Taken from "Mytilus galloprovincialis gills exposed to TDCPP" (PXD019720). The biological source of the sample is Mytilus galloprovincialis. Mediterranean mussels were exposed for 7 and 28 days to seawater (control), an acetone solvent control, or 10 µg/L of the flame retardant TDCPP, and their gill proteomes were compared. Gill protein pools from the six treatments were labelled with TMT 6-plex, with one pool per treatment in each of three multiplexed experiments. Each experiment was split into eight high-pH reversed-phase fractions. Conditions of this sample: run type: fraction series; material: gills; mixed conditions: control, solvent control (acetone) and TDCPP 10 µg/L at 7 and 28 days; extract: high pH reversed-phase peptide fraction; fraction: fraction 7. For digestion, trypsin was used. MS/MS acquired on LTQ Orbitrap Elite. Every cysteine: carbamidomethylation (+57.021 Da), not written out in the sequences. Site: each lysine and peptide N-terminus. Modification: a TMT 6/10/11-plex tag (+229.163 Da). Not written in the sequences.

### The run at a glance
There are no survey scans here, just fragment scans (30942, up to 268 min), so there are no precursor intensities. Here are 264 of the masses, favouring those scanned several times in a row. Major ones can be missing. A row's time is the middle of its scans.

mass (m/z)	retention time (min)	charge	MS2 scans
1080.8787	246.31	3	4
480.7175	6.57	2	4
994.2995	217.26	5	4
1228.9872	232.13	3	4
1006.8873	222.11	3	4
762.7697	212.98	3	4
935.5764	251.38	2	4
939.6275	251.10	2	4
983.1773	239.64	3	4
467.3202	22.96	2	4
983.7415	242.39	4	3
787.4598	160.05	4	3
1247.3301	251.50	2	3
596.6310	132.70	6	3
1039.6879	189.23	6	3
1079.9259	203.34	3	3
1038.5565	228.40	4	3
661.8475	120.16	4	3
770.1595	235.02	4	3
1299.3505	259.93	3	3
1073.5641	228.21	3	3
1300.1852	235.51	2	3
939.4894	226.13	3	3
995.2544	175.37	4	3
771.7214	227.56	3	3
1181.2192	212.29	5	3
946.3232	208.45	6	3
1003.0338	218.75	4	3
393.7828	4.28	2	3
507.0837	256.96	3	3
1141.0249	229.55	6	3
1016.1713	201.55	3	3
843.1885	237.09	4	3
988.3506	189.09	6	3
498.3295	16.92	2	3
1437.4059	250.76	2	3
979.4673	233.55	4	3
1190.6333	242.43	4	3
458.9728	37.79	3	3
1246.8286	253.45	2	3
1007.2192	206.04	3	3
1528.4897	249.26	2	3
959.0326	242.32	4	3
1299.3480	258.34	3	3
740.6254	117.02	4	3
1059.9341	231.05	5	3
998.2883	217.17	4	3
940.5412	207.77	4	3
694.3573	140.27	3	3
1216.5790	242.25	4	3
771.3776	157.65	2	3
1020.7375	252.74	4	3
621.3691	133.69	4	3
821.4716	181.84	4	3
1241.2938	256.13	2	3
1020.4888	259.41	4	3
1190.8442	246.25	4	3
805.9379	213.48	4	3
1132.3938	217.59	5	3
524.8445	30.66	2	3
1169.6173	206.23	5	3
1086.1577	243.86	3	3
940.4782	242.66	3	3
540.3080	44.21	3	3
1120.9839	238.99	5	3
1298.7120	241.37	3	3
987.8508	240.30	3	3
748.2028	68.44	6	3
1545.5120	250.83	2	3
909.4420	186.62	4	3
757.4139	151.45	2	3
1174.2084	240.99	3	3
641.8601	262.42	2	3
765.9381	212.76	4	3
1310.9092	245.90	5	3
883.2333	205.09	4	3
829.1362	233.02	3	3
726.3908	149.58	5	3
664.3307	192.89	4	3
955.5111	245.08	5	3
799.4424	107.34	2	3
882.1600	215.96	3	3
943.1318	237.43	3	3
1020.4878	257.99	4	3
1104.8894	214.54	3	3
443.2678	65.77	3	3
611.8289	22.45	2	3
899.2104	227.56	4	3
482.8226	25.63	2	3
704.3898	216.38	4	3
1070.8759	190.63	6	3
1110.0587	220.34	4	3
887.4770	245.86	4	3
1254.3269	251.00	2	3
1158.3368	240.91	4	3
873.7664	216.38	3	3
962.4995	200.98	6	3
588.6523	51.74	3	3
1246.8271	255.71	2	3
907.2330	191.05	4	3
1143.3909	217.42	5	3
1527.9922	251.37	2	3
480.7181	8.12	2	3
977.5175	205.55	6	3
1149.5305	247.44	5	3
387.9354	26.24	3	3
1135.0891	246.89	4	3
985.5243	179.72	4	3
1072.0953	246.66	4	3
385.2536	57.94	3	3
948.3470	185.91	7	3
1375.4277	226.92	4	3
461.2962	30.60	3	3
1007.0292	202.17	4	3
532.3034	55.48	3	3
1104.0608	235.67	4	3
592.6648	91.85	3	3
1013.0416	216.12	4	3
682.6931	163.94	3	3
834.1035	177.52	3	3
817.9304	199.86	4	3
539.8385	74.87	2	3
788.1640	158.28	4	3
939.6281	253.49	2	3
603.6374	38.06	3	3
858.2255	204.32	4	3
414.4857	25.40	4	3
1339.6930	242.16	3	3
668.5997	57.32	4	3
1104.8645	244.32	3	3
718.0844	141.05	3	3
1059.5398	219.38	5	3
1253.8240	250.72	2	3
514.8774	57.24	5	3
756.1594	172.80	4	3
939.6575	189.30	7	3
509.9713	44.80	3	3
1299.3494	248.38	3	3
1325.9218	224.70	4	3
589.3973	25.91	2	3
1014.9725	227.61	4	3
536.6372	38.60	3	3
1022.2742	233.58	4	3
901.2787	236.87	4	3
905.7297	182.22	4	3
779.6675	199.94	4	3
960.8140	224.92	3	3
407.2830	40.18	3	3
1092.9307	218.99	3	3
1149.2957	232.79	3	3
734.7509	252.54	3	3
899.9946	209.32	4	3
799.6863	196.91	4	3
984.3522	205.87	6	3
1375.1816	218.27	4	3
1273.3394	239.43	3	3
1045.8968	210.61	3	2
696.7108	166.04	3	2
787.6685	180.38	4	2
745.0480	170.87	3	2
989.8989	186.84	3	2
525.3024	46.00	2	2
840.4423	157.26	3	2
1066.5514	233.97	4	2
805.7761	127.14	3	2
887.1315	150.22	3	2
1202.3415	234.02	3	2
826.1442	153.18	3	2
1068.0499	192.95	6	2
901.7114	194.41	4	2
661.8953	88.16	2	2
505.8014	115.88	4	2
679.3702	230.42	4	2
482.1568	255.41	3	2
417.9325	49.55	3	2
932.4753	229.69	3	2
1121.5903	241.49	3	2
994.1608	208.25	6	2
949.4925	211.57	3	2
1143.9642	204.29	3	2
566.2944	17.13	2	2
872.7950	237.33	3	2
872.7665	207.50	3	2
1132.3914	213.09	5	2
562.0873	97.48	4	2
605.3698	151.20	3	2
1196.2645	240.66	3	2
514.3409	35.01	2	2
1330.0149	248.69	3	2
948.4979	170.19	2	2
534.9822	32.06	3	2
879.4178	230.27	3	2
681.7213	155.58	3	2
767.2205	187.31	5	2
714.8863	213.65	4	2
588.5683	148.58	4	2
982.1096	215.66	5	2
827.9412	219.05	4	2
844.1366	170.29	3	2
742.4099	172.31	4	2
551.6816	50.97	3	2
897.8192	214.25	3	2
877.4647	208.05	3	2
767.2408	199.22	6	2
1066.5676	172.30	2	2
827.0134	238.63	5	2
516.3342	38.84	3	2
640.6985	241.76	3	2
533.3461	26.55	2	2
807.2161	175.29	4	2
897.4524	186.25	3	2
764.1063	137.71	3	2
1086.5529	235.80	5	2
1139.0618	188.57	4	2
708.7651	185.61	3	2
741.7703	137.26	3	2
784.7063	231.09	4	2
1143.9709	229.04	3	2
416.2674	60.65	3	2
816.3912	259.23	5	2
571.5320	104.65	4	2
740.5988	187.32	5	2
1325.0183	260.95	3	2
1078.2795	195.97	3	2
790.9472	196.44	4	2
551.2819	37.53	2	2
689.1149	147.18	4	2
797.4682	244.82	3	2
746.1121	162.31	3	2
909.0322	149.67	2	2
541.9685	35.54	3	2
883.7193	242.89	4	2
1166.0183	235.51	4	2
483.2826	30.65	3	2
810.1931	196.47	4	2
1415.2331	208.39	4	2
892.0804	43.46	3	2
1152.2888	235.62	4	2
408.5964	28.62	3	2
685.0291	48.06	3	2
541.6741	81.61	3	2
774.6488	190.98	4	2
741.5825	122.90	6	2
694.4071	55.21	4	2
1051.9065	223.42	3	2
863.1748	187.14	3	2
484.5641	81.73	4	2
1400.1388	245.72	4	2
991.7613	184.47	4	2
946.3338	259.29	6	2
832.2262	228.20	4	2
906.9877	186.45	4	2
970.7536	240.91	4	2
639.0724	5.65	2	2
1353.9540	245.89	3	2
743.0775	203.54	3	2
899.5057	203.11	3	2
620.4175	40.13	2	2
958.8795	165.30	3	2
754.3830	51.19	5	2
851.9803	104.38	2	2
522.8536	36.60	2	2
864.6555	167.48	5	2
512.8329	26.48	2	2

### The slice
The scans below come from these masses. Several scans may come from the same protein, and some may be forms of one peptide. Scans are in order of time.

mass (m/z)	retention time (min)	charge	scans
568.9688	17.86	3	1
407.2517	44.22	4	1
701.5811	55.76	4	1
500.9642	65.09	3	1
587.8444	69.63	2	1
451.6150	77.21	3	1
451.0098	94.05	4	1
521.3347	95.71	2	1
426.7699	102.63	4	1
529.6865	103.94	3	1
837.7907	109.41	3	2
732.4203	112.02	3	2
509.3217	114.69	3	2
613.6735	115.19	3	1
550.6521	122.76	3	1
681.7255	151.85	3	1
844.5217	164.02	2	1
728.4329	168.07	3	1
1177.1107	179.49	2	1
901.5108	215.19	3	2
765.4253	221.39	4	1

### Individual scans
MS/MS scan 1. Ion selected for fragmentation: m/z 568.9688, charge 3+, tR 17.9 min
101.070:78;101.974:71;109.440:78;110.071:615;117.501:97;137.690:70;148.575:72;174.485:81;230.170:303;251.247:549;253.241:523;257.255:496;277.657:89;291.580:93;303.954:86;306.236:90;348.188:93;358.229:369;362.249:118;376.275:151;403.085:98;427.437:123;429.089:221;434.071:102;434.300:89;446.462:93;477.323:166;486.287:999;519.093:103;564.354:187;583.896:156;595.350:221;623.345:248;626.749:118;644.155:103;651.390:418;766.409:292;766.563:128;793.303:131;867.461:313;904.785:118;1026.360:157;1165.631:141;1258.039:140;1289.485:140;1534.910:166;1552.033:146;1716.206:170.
Likeliest peptide: QQHSQTDSSTK [firm]
Source protein: ZMYND11 (MGAL_10B028876, A0A8B6BFZ3)
Peak identities: 101.070 is imm Q; 110.071 is imm H; 230.170 is intact tag; 358.229 is b1; 376.275 is y1; 477.323 is y2; 486.287 is b2; 564.354 is y3; 595.350 is a3; 623.345 is b3; 651.390 is y4; 766.409 is y5; 867.461 is y6

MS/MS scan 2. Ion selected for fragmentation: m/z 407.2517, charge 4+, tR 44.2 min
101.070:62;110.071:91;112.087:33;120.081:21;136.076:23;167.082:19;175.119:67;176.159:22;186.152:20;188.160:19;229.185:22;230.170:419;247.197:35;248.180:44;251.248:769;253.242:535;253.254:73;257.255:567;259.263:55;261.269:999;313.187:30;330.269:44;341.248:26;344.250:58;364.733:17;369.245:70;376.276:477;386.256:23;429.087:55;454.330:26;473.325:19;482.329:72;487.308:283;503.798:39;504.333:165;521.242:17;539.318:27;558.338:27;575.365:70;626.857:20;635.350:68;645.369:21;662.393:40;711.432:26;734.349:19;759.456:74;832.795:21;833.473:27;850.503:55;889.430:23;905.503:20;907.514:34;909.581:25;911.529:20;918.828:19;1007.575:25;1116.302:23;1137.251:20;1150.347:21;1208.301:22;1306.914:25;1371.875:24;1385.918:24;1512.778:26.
Likeliest peptide: RIPDRPSAQK [firm]
Source protein: eIF4G (A0A140D2S1)
Peak identities: 101.070 is imm Q; 112.087 is imm R-NH3; 230.170 is intact tag; 376.276 is y1; 482.329 is b2-NH3; 487.308 is y2-NH3; 504.333 is y2; 558.338 is y3-NH3; 575.365 is y3; 645.369 is y4-NH3; 662.393 is y4; 711.432 is b4; 759.456 is y5; 850.503 is b5-NH3

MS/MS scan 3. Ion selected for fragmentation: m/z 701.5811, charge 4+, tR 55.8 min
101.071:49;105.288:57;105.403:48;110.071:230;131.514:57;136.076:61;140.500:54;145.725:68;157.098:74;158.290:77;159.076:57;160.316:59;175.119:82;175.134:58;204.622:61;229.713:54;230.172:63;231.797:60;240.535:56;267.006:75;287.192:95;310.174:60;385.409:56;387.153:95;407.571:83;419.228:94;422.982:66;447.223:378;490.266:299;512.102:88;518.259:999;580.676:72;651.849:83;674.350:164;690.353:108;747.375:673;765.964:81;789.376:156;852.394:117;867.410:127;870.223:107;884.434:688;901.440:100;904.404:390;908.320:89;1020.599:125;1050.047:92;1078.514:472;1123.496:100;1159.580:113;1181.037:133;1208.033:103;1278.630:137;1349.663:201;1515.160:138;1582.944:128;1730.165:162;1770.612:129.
Likeliest peptide: GCAPSSDTGTQYASLGHHGNTNVSR [firm]
Source protein: Calpain, invertebrate (MGAL_10B035705, A0A8B6EJ71)
Peak identities: 101.071 is imm Q; 110.071 is imm H; 136.076 is imm Y; 159.076 is int TG; 175.119 is y1; 230.172 is intact tag; 287.192 is b1; 387.153 is int PSSD; 419.228 is a2; 447.223 is b2; 490.266 is a3; 518.259 is b3; 690.353 is y6; 747.375 is y7; 789.376 is b6; 867.410 is y8-NH3; 884.434 is y8; 904.404 is b7; 1078.514 is y10; 1278.630 is y12; 1349.663 is y13

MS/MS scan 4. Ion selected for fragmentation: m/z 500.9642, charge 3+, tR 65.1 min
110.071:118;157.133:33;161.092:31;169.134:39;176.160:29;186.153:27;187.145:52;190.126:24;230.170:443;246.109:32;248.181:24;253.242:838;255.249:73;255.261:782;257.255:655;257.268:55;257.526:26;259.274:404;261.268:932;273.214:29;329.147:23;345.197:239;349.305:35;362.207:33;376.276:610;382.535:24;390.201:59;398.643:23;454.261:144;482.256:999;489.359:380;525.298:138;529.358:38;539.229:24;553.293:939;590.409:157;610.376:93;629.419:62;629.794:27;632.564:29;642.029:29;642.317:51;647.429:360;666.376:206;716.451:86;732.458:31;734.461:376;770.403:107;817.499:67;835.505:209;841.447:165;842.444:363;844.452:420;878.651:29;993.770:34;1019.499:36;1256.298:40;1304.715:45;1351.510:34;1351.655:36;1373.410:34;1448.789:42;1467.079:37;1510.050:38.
Likeliest peptide: DHALTSGTIK [firm]
Source protein: Elongin-C (MGAL_10B049730, A0A8B6HJS6)
Peak identities: 110.071 is imm H; 230.170 is intact tag; 246.109 is int TSG; 345.197 is b1; 376.276 is y1; 454.261 is a2; 482.256 is b2; 489.359 is y2; 525.298 is a3; 553.293 is b3; 590.409 is y3; 629.419 is y4-H2O; 647.429 is y4; 666.376 is b4; 716.451 is y5-H2O; 734.461 is y5; 817.499 is y6-H2O; 835.505 is y6

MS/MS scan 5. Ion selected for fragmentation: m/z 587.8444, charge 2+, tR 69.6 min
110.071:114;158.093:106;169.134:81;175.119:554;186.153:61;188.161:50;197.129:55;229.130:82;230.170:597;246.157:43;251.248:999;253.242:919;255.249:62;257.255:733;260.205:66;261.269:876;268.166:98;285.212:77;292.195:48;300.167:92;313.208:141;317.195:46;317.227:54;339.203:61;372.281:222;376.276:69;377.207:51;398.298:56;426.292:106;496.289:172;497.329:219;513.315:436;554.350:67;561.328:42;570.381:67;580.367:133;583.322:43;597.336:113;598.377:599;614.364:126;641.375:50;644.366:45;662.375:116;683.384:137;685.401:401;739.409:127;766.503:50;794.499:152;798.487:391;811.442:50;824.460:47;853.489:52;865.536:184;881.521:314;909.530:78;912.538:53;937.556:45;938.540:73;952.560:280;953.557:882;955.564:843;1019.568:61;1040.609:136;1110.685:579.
Likeliest peptide: M(+15.99)LATPVAAR [firm]
Source protein: ATP synthase F(0) complex subunit e, mitochondrial (MGAL_10B020123, A0A8B6H2X2)
Peak identities: 158.093 is y1-NH3; 175.119 is y1; 229.130 is y2-NH3; 230.170 is intact tag; 246.157 is y2; 268.166 is int PVA; 300.167 is y3-NH3; 317.195 is y3; 339.203 is int PVAA; 377.207 is b1; 426.292 is b2-CH4SO; 496.289 is y5-NH3; 497.329 is b3-CH4SO; 513.315 is y5; 561.328 is b3; 597.336 is y6-NH3; 598.377 is b4-CH4SO; 614.364 is y6; 644.366 is b4-H2O; 662.375 is b4; 685.401 is y7; 794.499 is b6-CH4SO; 798.487 is y8; 865.536 is b7-CH4SO

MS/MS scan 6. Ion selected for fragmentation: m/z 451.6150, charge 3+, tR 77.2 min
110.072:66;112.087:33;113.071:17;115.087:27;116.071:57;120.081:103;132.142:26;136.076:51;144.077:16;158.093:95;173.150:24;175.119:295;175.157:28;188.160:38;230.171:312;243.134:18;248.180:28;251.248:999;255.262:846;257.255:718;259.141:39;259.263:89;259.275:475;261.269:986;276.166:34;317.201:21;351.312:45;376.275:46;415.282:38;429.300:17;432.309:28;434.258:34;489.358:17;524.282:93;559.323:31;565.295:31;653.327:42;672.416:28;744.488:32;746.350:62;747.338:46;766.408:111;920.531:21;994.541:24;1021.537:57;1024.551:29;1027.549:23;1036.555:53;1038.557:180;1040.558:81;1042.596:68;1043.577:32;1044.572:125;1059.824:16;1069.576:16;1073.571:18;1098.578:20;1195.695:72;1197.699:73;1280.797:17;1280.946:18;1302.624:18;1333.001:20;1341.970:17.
Likeliest peptide: KLEFTTR [good]
Source protein: eIF4G (A0A140D2S1)
Peak identities: 112.087 is imm R-NH3; 120.081 is imm F; 158.093 is y1-NH3; 175.119 is y1; 230.171 is intact tag; 259.141 is y2-NH3; 276.166 is y2; 415.282 is b3++; 524.282 is y4; 653.327 is y5; 766.408 is y6

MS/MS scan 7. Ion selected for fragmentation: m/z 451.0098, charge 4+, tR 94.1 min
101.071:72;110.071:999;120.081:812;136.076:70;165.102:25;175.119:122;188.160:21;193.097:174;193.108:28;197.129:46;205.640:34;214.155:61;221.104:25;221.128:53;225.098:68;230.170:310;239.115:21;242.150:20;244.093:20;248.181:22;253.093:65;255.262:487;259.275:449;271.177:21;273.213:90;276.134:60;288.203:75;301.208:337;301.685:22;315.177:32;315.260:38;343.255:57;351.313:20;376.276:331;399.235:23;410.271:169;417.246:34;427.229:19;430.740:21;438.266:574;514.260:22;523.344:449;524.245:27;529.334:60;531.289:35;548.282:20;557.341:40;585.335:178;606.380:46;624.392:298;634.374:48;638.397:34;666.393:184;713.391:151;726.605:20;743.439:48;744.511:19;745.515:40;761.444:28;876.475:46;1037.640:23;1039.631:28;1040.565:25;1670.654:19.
Likeliest peptide: AHFQIVDHTFK [firm]
Source protein: Choline/ethanolamine kinase (MGAL_10B042037, A0A8B6DRE9)
Peak identities: 101.071 is imm Q; 110.071 is imm H; 120.081 is imm F; 214.155 is int QI-CO; 221.104 is int HT-H2O; 225.098 is int DH-CO; 230.170 is intact tag; 239.115 is int HT; 242.150 is int QI; 253.093 is int DH; 273.213 is a1; 276.134 is int FQ; 301.208 is b1; 376.276 is y1; 410.271 is a2; 438.266 is b2; 523.344 is y2; 557.341 is a3; 585.335 is b3; 606.380 is y3-H2O; 624.392 is y3; 713.391 is b4; 743.439 is y4-H2O; 761.444 is y4; 876.475 is y5; 1040.565 is b7

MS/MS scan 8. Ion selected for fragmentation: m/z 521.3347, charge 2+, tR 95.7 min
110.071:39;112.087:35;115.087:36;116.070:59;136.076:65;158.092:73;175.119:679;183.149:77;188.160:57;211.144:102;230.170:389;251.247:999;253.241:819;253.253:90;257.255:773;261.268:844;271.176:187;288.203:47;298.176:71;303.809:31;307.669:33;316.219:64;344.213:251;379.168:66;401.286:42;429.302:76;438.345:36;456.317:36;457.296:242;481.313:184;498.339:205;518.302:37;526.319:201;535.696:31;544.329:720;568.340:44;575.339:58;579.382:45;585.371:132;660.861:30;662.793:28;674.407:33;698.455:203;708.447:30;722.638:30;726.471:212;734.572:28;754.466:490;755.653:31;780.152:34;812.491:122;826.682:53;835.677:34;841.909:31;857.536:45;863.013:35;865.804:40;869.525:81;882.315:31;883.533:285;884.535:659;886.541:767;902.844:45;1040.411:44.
Likeliest peptide: NISPLIR [good]
Source protein: ATP synthase F(0) complex subunit e, mitochondrial (MGAL_10B020123, A0A8B6H2X2)
Peak identities: 112.087 is imm R-NH3; 158.092 is y1-NH3; 175.119 is y1; 230.170 is intact tag; 271.176 is y2-NH3; 288.203 is y2; 298.176 is int ISP; 316.219 is a1; 344.213 is b1; 401.286 is y3; 429.302 is a2; 457.296 is b2; 481.313 is y4-NH3; 498.339 is y4; 526.319 is b3-H2O; 544.329 is b3; 568.340 is y5-NH3; 585.371 is y5; 698.455 is y6; 726.471 is a5; 754.466 is b5

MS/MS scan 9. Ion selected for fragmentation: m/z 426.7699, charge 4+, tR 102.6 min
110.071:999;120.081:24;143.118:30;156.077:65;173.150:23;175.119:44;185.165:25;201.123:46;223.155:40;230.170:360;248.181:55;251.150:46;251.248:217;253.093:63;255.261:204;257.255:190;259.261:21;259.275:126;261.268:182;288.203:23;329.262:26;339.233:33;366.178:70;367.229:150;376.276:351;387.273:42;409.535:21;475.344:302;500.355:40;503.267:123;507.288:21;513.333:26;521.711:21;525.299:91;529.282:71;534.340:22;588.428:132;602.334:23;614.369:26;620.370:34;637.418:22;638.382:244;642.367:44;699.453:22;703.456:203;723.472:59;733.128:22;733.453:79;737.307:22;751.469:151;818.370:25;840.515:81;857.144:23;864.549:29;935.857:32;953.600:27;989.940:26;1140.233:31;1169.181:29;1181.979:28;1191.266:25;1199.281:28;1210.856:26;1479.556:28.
Likeliest peptide: HTGLLLHDLVK [firm]
Source protein: eIF4G (A0A140D2S1)
Peak identities: 110.071 is imm H; 223.155 is int LH-CO; 230.170 is intact tag; 251.150 is int LH; 253.093 is int HD; 339.233 is a1; 366.178 is int LHD; 367.229 is b1; 376.276 is y1; 475.344 is y2; 507.288 is b3-H2O; 525.299 is b3; 588.428 is y3; 620.370 is b4-H2O; 638.382 is b4; 703.456 is y4; 723.472 is a5; 733.453 is b5-H2O; 751.469 is b5; 840.515 is y5; 864.549 is b6; 953.600 is y6

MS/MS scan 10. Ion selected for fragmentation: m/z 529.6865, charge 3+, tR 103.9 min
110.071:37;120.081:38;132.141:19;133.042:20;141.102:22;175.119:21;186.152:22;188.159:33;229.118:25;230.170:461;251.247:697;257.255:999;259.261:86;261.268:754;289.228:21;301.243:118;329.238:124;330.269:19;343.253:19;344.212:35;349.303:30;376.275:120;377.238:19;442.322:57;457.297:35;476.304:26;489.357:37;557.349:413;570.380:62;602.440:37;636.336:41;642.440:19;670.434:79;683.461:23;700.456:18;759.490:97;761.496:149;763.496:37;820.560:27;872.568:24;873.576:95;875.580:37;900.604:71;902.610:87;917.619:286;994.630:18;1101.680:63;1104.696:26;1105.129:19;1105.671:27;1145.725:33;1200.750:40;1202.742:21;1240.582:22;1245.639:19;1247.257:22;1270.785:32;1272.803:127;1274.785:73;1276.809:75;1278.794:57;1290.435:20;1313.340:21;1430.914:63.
Likeliest peptide: VIDIPSKK [firm]
Source protein: Selenium-binding protein 1 (MGAL_10B044391, A0A8B6CP85)
Peak identities: 230.170 is intact tag; 301.243 is a1; 329.238 is b1; 376.275 is y1; 442.322 is b2; 557.349 is b3; 642.440 is a4; 670.434 is b4; 820.560 is y3; 917.619 is y4; 1145.725 is y6

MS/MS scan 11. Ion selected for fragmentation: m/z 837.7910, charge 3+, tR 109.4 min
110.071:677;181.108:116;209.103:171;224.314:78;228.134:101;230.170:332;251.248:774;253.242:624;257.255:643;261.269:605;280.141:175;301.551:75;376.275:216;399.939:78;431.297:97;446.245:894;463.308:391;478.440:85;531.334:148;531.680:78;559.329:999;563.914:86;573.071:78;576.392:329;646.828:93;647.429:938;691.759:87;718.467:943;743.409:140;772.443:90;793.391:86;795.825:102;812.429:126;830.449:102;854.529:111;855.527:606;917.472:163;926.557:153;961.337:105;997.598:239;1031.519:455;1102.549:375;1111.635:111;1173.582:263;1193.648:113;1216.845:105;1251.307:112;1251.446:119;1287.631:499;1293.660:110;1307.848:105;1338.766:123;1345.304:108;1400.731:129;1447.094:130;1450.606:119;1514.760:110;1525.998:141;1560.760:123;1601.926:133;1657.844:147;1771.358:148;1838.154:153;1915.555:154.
Likeliest peptide: TDIPSSSNAANLNAAHAALSK [firm]
Source protein: Cilia- and flagella-associated protein 36 (MGAL_10B016340, A0A8B6C0Q6)
Peak identities: 110.071 is imm H; 181.108 is int AH-CO; 209.103 is int AH; 228.134 is int NL; 230.170 is intact tag; 280.141 is int AAH; 376.275 is y1; 446.245 is b2; 463.308 is y2; 531.334 is a3; 559.329 is b3; 576.392 is y3; 647.429 is y4; 718.467 is y5; 743.409 is b5; 812.429 is b6-H2O; 830.449 is b6; 855.527 is y6; 917.472 is b7; 926.557 is y7; 997.598 is y8; 1031.519 is b8; 1102.549 is b9; 1111.635 is y9; 1173.582 is b10; 1287.631 is b11; 1338.766 is y11; 1400.731 is b12; 1514.760 is b13

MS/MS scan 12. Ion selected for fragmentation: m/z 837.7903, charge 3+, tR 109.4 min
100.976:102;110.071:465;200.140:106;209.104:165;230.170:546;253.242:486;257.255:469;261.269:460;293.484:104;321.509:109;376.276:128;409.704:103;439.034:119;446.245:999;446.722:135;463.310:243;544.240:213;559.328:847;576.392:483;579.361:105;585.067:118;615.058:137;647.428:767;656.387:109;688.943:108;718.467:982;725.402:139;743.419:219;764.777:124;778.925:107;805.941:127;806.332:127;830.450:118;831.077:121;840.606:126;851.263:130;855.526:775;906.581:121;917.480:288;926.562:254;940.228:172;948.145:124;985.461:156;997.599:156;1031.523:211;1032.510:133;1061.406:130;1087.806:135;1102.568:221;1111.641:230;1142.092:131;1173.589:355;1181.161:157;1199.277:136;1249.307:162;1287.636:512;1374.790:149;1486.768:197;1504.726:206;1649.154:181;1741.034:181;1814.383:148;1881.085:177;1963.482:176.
Same precursor as scan 11 and at about the same time. Recurring here: that scan's y2, y3, y4, y5, y6, y7, y8 and y9.
Likeliest peptide: TDIPSSSNAANLNAAHAALSK [firm]
Source protein: Cilia- and flagella-associated protein 36 (MGAL_10B016340, A0A8B6C0Q6)
Peak identities: 110.071 is imm H; 209.104 is int AH; 230.170 is intact tag; 376.276 is y1; 446.245 is b2; 463.310 is y2; 544.240 is int PSSSNA; 559.328 is b3; 576.392 is y3; 647.428 is y4; 656.387 is b4; 718.467 is y5; 725.402 is b5-H2O; 743.419 is b5; 830.450 is b6; 855.526 is y6; 917.480 is b7; 926.562 is y7; 997.599 is y8; 1031.523 is b8; 1102.568 is b9; 1111.641 is y9; 1173.589 is b10; 1287.636 is b11

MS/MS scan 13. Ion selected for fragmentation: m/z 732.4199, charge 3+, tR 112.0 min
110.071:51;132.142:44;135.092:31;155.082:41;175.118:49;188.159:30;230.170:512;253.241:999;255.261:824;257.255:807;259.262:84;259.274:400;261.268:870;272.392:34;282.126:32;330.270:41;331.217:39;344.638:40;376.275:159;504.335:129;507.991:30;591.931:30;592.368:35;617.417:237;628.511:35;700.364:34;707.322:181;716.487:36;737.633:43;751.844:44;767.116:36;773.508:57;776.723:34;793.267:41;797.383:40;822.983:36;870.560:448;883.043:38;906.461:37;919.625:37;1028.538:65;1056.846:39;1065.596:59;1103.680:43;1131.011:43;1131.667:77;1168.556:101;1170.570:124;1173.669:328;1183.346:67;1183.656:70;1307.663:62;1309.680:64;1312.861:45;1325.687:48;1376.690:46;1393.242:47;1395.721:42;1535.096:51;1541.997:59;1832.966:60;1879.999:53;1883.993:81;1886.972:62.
Likeliest peptide: TCTDKFNPGVLQK [firm]
Source protein: alpha-L-fucosidase (MGAL_10B090595, A0A8B6FU21)
Peak identities: 230.170 is intact tag; 331.217 is b1; 376.275 is y1; 504.335 is y2; 617.417 is y3; 707.322 is b4; 716.487 is y4; 773.508 is y5; 870.560 is y6; 1131.667 is y8; 1325.687 is b7

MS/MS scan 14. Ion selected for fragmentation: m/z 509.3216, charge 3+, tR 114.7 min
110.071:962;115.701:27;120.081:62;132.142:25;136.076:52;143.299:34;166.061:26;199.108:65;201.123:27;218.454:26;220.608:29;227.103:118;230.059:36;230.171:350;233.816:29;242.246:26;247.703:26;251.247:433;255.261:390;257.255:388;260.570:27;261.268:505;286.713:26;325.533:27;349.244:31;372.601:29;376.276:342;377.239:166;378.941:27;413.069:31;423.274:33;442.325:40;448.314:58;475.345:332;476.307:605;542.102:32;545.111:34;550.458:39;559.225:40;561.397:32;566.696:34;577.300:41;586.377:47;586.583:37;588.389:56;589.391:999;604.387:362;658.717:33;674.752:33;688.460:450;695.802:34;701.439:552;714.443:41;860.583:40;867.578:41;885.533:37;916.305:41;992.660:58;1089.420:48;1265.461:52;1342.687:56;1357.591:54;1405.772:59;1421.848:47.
Likeliest peptide: FVLVHPEVK [firm]
Source protein: Pre-mRNA-splicing factor Syf1-like N-terminal HAT-repeats domain-containing protein (MGAL_10B092308A, A0A8B6DUX5)
Peak identities: 110.071 is imm H; 120.081 is imm F; 199.108 is int PE-CO; 227.103 is int PE; 230.171 is intact tag; 349.244 is a1; 376.276 is y1; 377.239 is b1; 448.314 is a2; 475.345 is y2; 476.307 is b2; 561.397 is a3; 586.377 is y3-H2O; 589.391 is b3; 604.387 is y3; 688.460 is b4; 701.439 is y4

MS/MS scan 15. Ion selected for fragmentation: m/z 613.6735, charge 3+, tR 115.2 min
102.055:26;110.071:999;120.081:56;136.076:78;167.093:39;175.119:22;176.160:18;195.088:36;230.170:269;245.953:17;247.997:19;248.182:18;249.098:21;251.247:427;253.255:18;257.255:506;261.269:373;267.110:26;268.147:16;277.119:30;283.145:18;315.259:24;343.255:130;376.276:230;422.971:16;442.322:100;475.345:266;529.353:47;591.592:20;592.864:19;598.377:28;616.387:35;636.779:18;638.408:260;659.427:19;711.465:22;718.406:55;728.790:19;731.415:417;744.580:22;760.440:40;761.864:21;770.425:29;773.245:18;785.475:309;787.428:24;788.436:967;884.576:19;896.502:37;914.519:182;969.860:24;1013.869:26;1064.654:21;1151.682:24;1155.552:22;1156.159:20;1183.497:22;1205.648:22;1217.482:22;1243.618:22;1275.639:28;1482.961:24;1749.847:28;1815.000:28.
Likeliest peptide: LVSSDGHEFYVK [firm]
Source protein: Elongin-C (MGAL_10B049730, A0A8B6HJS6)
Peak identities: 102.055 is imm E; 110.071 is imm H; 120.081 is imm F; 136.076 is imm Y; 167.093 is int GH-CO; 195.088 is int GH; 230.170 is intact tag; 249.098 is int HE-H2O; 267.110 is int HE; 277.119 is int EF; 315.259 is a1; 343.255 is b1; 376.276 is y1; 442.322 is b2; 475.345 is y2; 529.353 is b3; 598.377 is b4-H2O; 616.387 is b4; 638.408 is y3; 731.415 is b5; 760.440 is a6; 770.425 is b6-H2O; 785.475 is y4; 788.436 is b6; 896.502 is y5-H2O; 914.519 is y5

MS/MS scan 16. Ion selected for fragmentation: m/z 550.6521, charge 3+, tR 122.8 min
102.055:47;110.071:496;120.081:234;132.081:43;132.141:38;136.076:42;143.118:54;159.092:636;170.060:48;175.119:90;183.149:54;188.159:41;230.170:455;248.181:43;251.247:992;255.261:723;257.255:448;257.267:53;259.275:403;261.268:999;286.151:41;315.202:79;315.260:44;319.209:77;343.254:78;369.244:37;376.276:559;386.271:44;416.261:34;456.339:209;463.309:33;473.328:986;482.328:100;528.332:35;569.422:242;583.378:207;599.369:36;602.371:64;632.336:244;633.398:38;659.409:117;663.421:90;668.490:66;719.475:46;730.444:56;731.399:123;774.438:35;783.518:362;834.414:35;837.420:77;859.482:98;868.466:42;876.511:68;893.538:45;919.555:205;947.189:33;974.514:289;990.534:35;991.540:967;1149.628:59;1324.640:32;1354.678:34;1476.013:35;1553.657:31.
Likeliest peptide: RITFEDWPK [firm]
Source protein: Glutathione S-transferase sigma 2 (J7IEQ6)
Peak identities: 102.055 is imm E; 120.081 is imm F; 159.092 is imm W; 230.170 is intact tag; 376.276 is y1; 386.271 is b1; 473.328 is y2; 482.328 is b2-NH3; 583.378 is b3-NH3; 659.409 is y3; 730.444 is b4-NH3; 774.438 is y4; 859.482 is b5-NH3; 876.511 is b5; 974.514 is b6-NH3; 991.540 is b6
Apparently also in the isolation window: LLLVDHVSEIQR, charge 3, m/z 551.00; its peaks: 175.119 is y1; 416.261 is y3; 456.339 is b2; 569.422 is b3; 632.336 is y5; 668.490 is b4; 731.399 is y6; 783.518 is b5; 868.466 is y7

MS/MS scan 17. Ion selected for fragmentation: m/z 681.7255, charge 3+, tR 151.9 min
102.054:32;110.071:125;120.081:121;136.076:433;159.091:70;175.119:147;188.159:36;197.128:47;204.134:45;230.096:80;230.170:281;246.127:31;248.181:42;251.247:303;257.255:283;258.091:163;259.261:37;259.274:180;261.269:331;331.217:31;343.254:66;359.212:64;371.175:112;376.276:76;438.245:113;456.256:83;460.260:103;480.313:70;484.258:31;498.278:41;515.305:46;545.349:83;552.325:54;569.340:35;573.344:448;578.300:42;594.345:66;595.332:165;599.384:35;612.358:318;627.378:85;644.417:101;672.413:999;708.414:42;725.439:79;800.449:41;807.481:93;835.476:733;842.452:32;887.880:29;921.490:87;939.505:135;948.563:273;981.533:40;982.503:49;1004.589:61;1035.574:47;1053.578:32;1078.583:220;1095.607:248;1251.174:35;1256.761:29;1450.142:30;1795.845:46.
Likeliest peptide: ETLVYIPCIIPPSRR [firm]
Source protein: Selenium-binding protein 1 (MGAL_10B044391, A0A8B6CP85)
Peak identities: 102.054 is imm E; 136.076 is imm Y; 175.119 is y1; 230.096 is int PC-CO; 230.170 is intact tag; 258.091 is int PC; 331.217 is y2; 359.212 is b1; 371.175 is int IPC; 438.245 is int PPSR; 460.260 is b2; 484.258 is int IPCI; 498.278 is y4-NH3; 515.305 is y4; 545.349 is a3; 573.344 is b3; 594.345 is y5-H2O; 595.332 is y5-NH3; 612.358 is y5; 644.417 is a4; 672.413 is b4; 708.414 is y6-NH3; 725.439 is y6; 807.481 is a5; 835.476 is b5; 948.563 is b6; 981.533 is y8-NH3; 1078.583 is y9-NH3; 1095.607 is y9

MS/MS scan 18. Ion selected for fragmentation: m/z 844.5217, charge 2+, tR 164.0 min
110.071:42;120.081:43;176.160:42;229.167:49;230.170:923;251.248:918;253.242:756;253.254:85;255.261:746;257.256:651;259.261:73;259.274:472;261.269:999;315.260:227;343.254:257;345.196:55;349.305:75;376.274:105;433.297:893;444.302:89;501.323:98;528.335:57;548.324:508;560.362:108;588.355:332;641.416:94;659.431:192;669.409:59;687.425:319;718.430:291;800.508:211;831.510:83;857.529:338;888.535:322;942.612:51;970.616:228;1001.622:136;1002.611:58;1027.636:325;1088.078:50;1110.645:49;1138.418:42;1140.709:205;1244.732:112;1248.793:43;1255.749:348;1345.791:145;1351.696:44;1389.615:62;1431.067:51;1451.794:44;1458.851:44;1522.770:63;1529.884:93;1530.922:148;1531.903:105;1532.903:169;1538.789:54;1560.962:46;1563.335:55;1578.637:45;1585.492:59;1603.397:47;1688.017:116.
Likeliest peptide: ITGSVLGLGIN(+0.98)GK [firm]
Source protein: non-specific serine/threonine protein kinase (MGAL_10B001081, A0A8B6HD03)
Peak identities: 230.170 is intact tag; 315.260 is a1; 343.254 is b1; 376.274 is y1; 433.297 is y2; 444.302 is b2; 501.323 is b3; 548.324 is y3; 560.362 is a4; 588.355 is b4; 659.431 is a5; 669.409 is b5-H2O; 687.425 is b5; 718.430 is y5; 800.508 is b6; 831.510 is y6; 857.529 is b7; 888.535 is y7; 970.616 is b8; 1001.622 is y8; 1027.636 is b9; 1140.709 is b10; 1244.732 is y11; 1255.749 is b11; 1345.791 is y12

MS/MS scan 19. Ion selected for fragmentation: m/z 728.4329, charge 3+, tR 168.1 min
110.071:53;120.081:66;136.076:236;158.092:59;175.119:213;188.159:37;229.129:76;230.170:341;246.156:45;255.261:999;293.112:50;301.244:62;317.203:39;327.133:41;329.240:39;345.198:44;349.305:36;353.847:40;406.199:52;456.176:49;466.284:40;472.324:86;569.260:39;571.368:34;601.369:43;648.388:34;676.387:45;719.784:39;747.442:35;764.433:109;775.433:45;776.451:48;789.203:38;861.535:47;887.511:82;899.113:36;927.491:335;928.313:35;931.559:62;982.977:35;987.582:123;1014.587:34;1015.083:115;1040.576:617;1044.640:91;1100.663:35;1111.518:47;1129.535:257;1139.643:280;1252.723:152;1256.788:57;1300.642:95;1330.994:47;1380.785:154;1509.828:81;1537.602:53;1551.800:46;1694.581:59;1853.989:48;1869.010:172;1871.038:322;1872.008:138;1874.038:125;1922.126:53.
Likeliest peptide: SKEQLVLYYELIAR [firm]
Source protein: Choline/ethanolamine kinase (MGAL_10B042037, A0A8B6DRE9)
Peak identities: 136.076 is imm Y; 158.092 is y1-NH3; 175.119 is y1; 229.129 is y2-NH3; 230.170 is intact tag; 246.156 is y2; 317.203 is b1; 406.199 is int YEL; 456.176 is int YYE; 466.284 is b4++; 472.324 is y4; 569.260 is int LYYE; 601.369 is y5; 764.433 is y6; 927.491 is y7; 931.559 is b4; 1040.576 is y8; 1044.640 is b5; 1139.643 is y9; 1252.723 is y10; 1256.788 is b7; 1380.785 is y11; 1509.828 is y12

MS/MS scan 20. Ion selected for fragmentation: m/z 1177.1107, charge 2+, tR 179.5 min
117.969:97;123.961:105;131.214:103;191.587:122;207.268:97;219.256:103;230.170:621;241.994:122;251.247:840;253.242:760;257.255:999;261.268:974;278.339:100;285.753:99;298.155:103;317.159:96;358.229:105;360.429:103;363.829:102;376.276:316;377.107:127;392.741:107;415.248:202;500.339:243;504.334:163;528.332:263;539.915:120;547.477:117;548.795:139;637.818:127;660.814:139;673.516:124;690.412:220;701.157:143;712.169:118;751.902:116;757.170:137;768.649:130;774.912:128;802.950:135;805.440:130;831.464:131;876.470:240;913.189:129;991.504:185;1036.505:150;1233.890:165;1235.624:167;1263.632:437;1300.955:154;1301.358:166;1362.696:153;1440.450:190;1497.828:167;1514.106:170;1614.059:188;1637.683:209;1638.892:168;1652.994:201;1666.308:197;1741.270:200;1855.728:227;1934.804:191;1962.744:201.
Likeliest peptide: QGLYGQCLNVWDWQK [firm]
Source protein: Selenium-binding protein 1 (MGAL_10B044391, A0A8B6CP85)
Peak identities: 230.170 is intact tag; 358.229 is b1; 376.276 is y1; 415.248 is b2; 500.339 is a3; 504.334 is y2; 528.332 is b3; 690.412 is y3; 805.440 is y4; 876.470 is b6; 991.504 is y5; 1036.505 is b7; 1263.632 is b9; 1362.696 is b10

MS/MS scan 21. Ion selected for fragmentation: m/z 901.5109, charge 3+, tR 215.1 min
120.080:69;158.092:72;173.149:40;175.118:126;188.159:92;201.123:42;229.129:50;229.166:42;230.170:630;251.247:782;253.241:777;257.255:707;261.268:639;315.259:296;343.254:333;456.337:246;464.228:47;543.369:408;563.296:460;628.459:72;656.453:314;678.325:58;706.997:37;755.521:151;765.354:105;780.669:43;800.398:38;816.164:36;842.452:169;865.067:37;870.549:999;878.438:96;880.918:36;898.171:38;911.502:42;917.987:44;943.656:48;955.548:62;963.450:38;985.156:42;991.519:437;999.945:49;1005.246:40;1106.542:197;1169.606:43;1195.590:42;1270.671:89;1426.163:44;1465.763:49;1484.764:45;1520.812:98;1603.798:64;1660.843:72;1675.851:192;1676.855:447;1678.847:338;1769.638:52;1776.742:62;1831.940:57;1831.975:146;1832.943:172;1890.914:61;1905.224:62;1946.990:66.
Likeliest peptide: ILSIVDPNTGKDIISDVMSAR [firm]
Source protein: eIF4G (A0A140D2S1)
Peak identities: 158.092 is y1-NH3; 175.118 is y1; 201.123 is int LS; 229.129 is y2-NH3; 230.170 is intact tag; 315.259 is a1; 343.254 is b1; 456.337 is b2; 464.228 is y4; 543.369 is b3; 563.296 is y5; 628.459 is a4; 656.453 is b4; 678.325 is y6; 755.521 is b5; 765.354 is y7; 842.452 is int PNTGKD; 870.549 is b6; 878.438 is y8; 991.519 is y9; 1106.542 is y10

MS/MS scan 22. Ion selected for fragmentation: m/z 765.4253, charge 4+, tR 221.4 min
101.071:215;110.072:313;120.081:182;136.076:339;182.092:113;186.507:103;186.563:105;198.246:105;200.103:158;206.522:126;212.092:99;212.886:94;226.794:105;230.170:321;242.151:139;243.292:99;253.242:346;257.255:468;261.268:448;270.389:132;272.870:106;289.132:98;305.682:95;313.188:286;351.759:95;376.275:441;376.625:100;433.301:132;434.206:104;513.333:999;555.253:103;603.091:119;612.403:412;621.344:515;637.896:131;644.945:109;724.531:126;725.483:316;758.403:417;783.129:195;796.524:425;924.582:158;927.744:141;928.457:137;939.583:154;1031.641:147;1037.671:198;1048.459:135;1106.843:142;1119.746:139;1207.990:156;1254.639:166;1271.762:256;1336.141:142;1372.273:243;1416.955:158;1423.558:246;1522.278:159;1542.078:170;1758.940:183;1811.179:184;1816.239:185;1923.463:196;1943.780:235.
Likeliest peptide: YLDHQAEFELQALYALQALVHK [good]
Source protein: eIF4G (A0A140D2S1)
Peak identities: 101.071 is imm Q; 110.072 is imm H; 120.081 is imm F; 136.076 is imm Y; 230.170 is intact tag; 313.188 is int LQA; 376.275 is y1; 513.333 is y2; 612.403 is y3; 621.344 is b3; 725.483 is y4; 758.403 is b4; 796.524 is y5; 924.582 is y6; 1037.671 is y7; 1271.762 is y9

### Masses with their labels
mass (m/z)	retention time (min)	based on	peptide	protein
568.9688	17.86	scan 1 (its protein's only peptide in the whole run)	QQHSQTDSSTK	ZMYND11 (A0A8B6BFZ3) (rests on one peptide)
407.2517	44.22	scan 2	RIPDRPSAQK	eIF4G (A0A140D2S1)
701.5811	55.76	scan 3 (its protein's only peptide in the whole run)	GCAPSSDTGTQYASLGHHGNTNVSR	Calpain, invertebrate (A0A8B6EJ71) (rests on one peptide)
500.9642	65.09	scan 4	DHALTSGTIK	Elongin-C (A0A8B6HJS6)
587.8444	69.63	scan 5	M(+15.99)LATPVAAR	ATP synthase F(0) complex subunit e, mitochondrial (A0A8B6H2X2)
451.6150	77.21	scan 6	KLEFTTR	eIF4G (A0A140D2S1)
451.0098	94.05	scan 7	AHFQIVDHTFK	Choline/ethanolamine kinase (A0A8B6DRE9)
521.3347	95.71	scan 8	NISPLIR	ATP synthase F(0) complex subunit e, mitochondrial (A0A8B6H2X2)
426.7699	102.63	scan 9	HTGLLLHDLVK	eIF4G (A0A140D2S1)
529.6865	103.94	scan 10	VIDIPSKK	Selenium-binding protein 1 (A0A8B6CP85)
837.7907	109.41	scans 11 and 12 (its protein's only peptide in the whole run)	TDIPSSSNAANLNAAHAALSK	Cilia- and flagella-associated protein 36 (A0A8B6C0Q6) (rests on one peptide)
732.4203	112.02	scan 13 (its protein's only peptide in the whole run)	TCTDKFNPGVLQK	alpha-L-fucosidase (A0A8B6FU21) (rests on one peptide)
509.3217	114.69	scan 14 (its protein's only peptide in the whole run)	FVLVHPEVK	Pre-mRNA-splicing factor Syf1-like N-terminal HAT-repeats domain-containing protein (A0A8B6DUX5) (rests on one peptide)
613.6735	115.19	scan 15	LVSSDGHEFYVK	Elongin-C (A0A8B6HJS6)
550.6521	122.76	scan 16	RITFEDWPK	Glutathione S-transferase sigma 2 (J7IEQ6)
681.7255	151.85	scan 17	ETLVYIPCIIPPSRR	Selenium-binding protein 1 (A0A8B6CP85)
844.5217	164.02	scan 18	ITGSVLGLGIN(+0.98)GK	non-specific serine/threonine protein kinase (A0A8B6HD03)
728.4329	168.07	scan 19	SKEQLVLYYELIAR	Choline/ethanolamine kinase (A0A8B6DRE9)
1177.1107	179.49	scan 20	QGLYGQCLNVWDWQK	Selenium-binding protein 1 (A0A8B6CP85)
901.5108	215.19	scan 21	ILSIVDPNTGKDIISDVMSAR	eIF4G (A0A140D2S1)
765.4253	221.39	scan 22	YLDHQAEFELQALYALQALVHK	eIF4G (A0A140D2S1)

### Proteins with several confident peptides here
- Scans 2, 6, 9, 21 and 22: 5 peptides of eIF4G (A0A140D2S1). These scans cover residues 279-299, 795-804, 1368-1378, 1491-1497 and 1587-1608 of its 1672 residues.
- Scans 4 and 15: 2 peptides of Elongin-C (MGAL_10B049730, A0A8B6HJS6). These scans cover residues 27-38 and 40-49 of its 118 residues.
- Scans 5 and 8: 2 peptides of ATP synthase F(0) complex subunit e, mitochondrial (MGAL_10B020123, A0A8B6H2X2). These scans cover residues 1-16 of its 97 residues.
- Scans 7 and 19: 2 peptides of Choline/ethanolamine kinase (MGAL_10B042037, A0A8B6DRE9). These scans cover residues 30-40 and 125-138 of its 200 residues.
- Scans 10, 17 and 20: 3 peptides of Selenium-binding protein 1 (MGAL_10B044391, A0A8B6CP85). These scans cover residues 22-36, 218-232 and 288-295 of its 479 residues.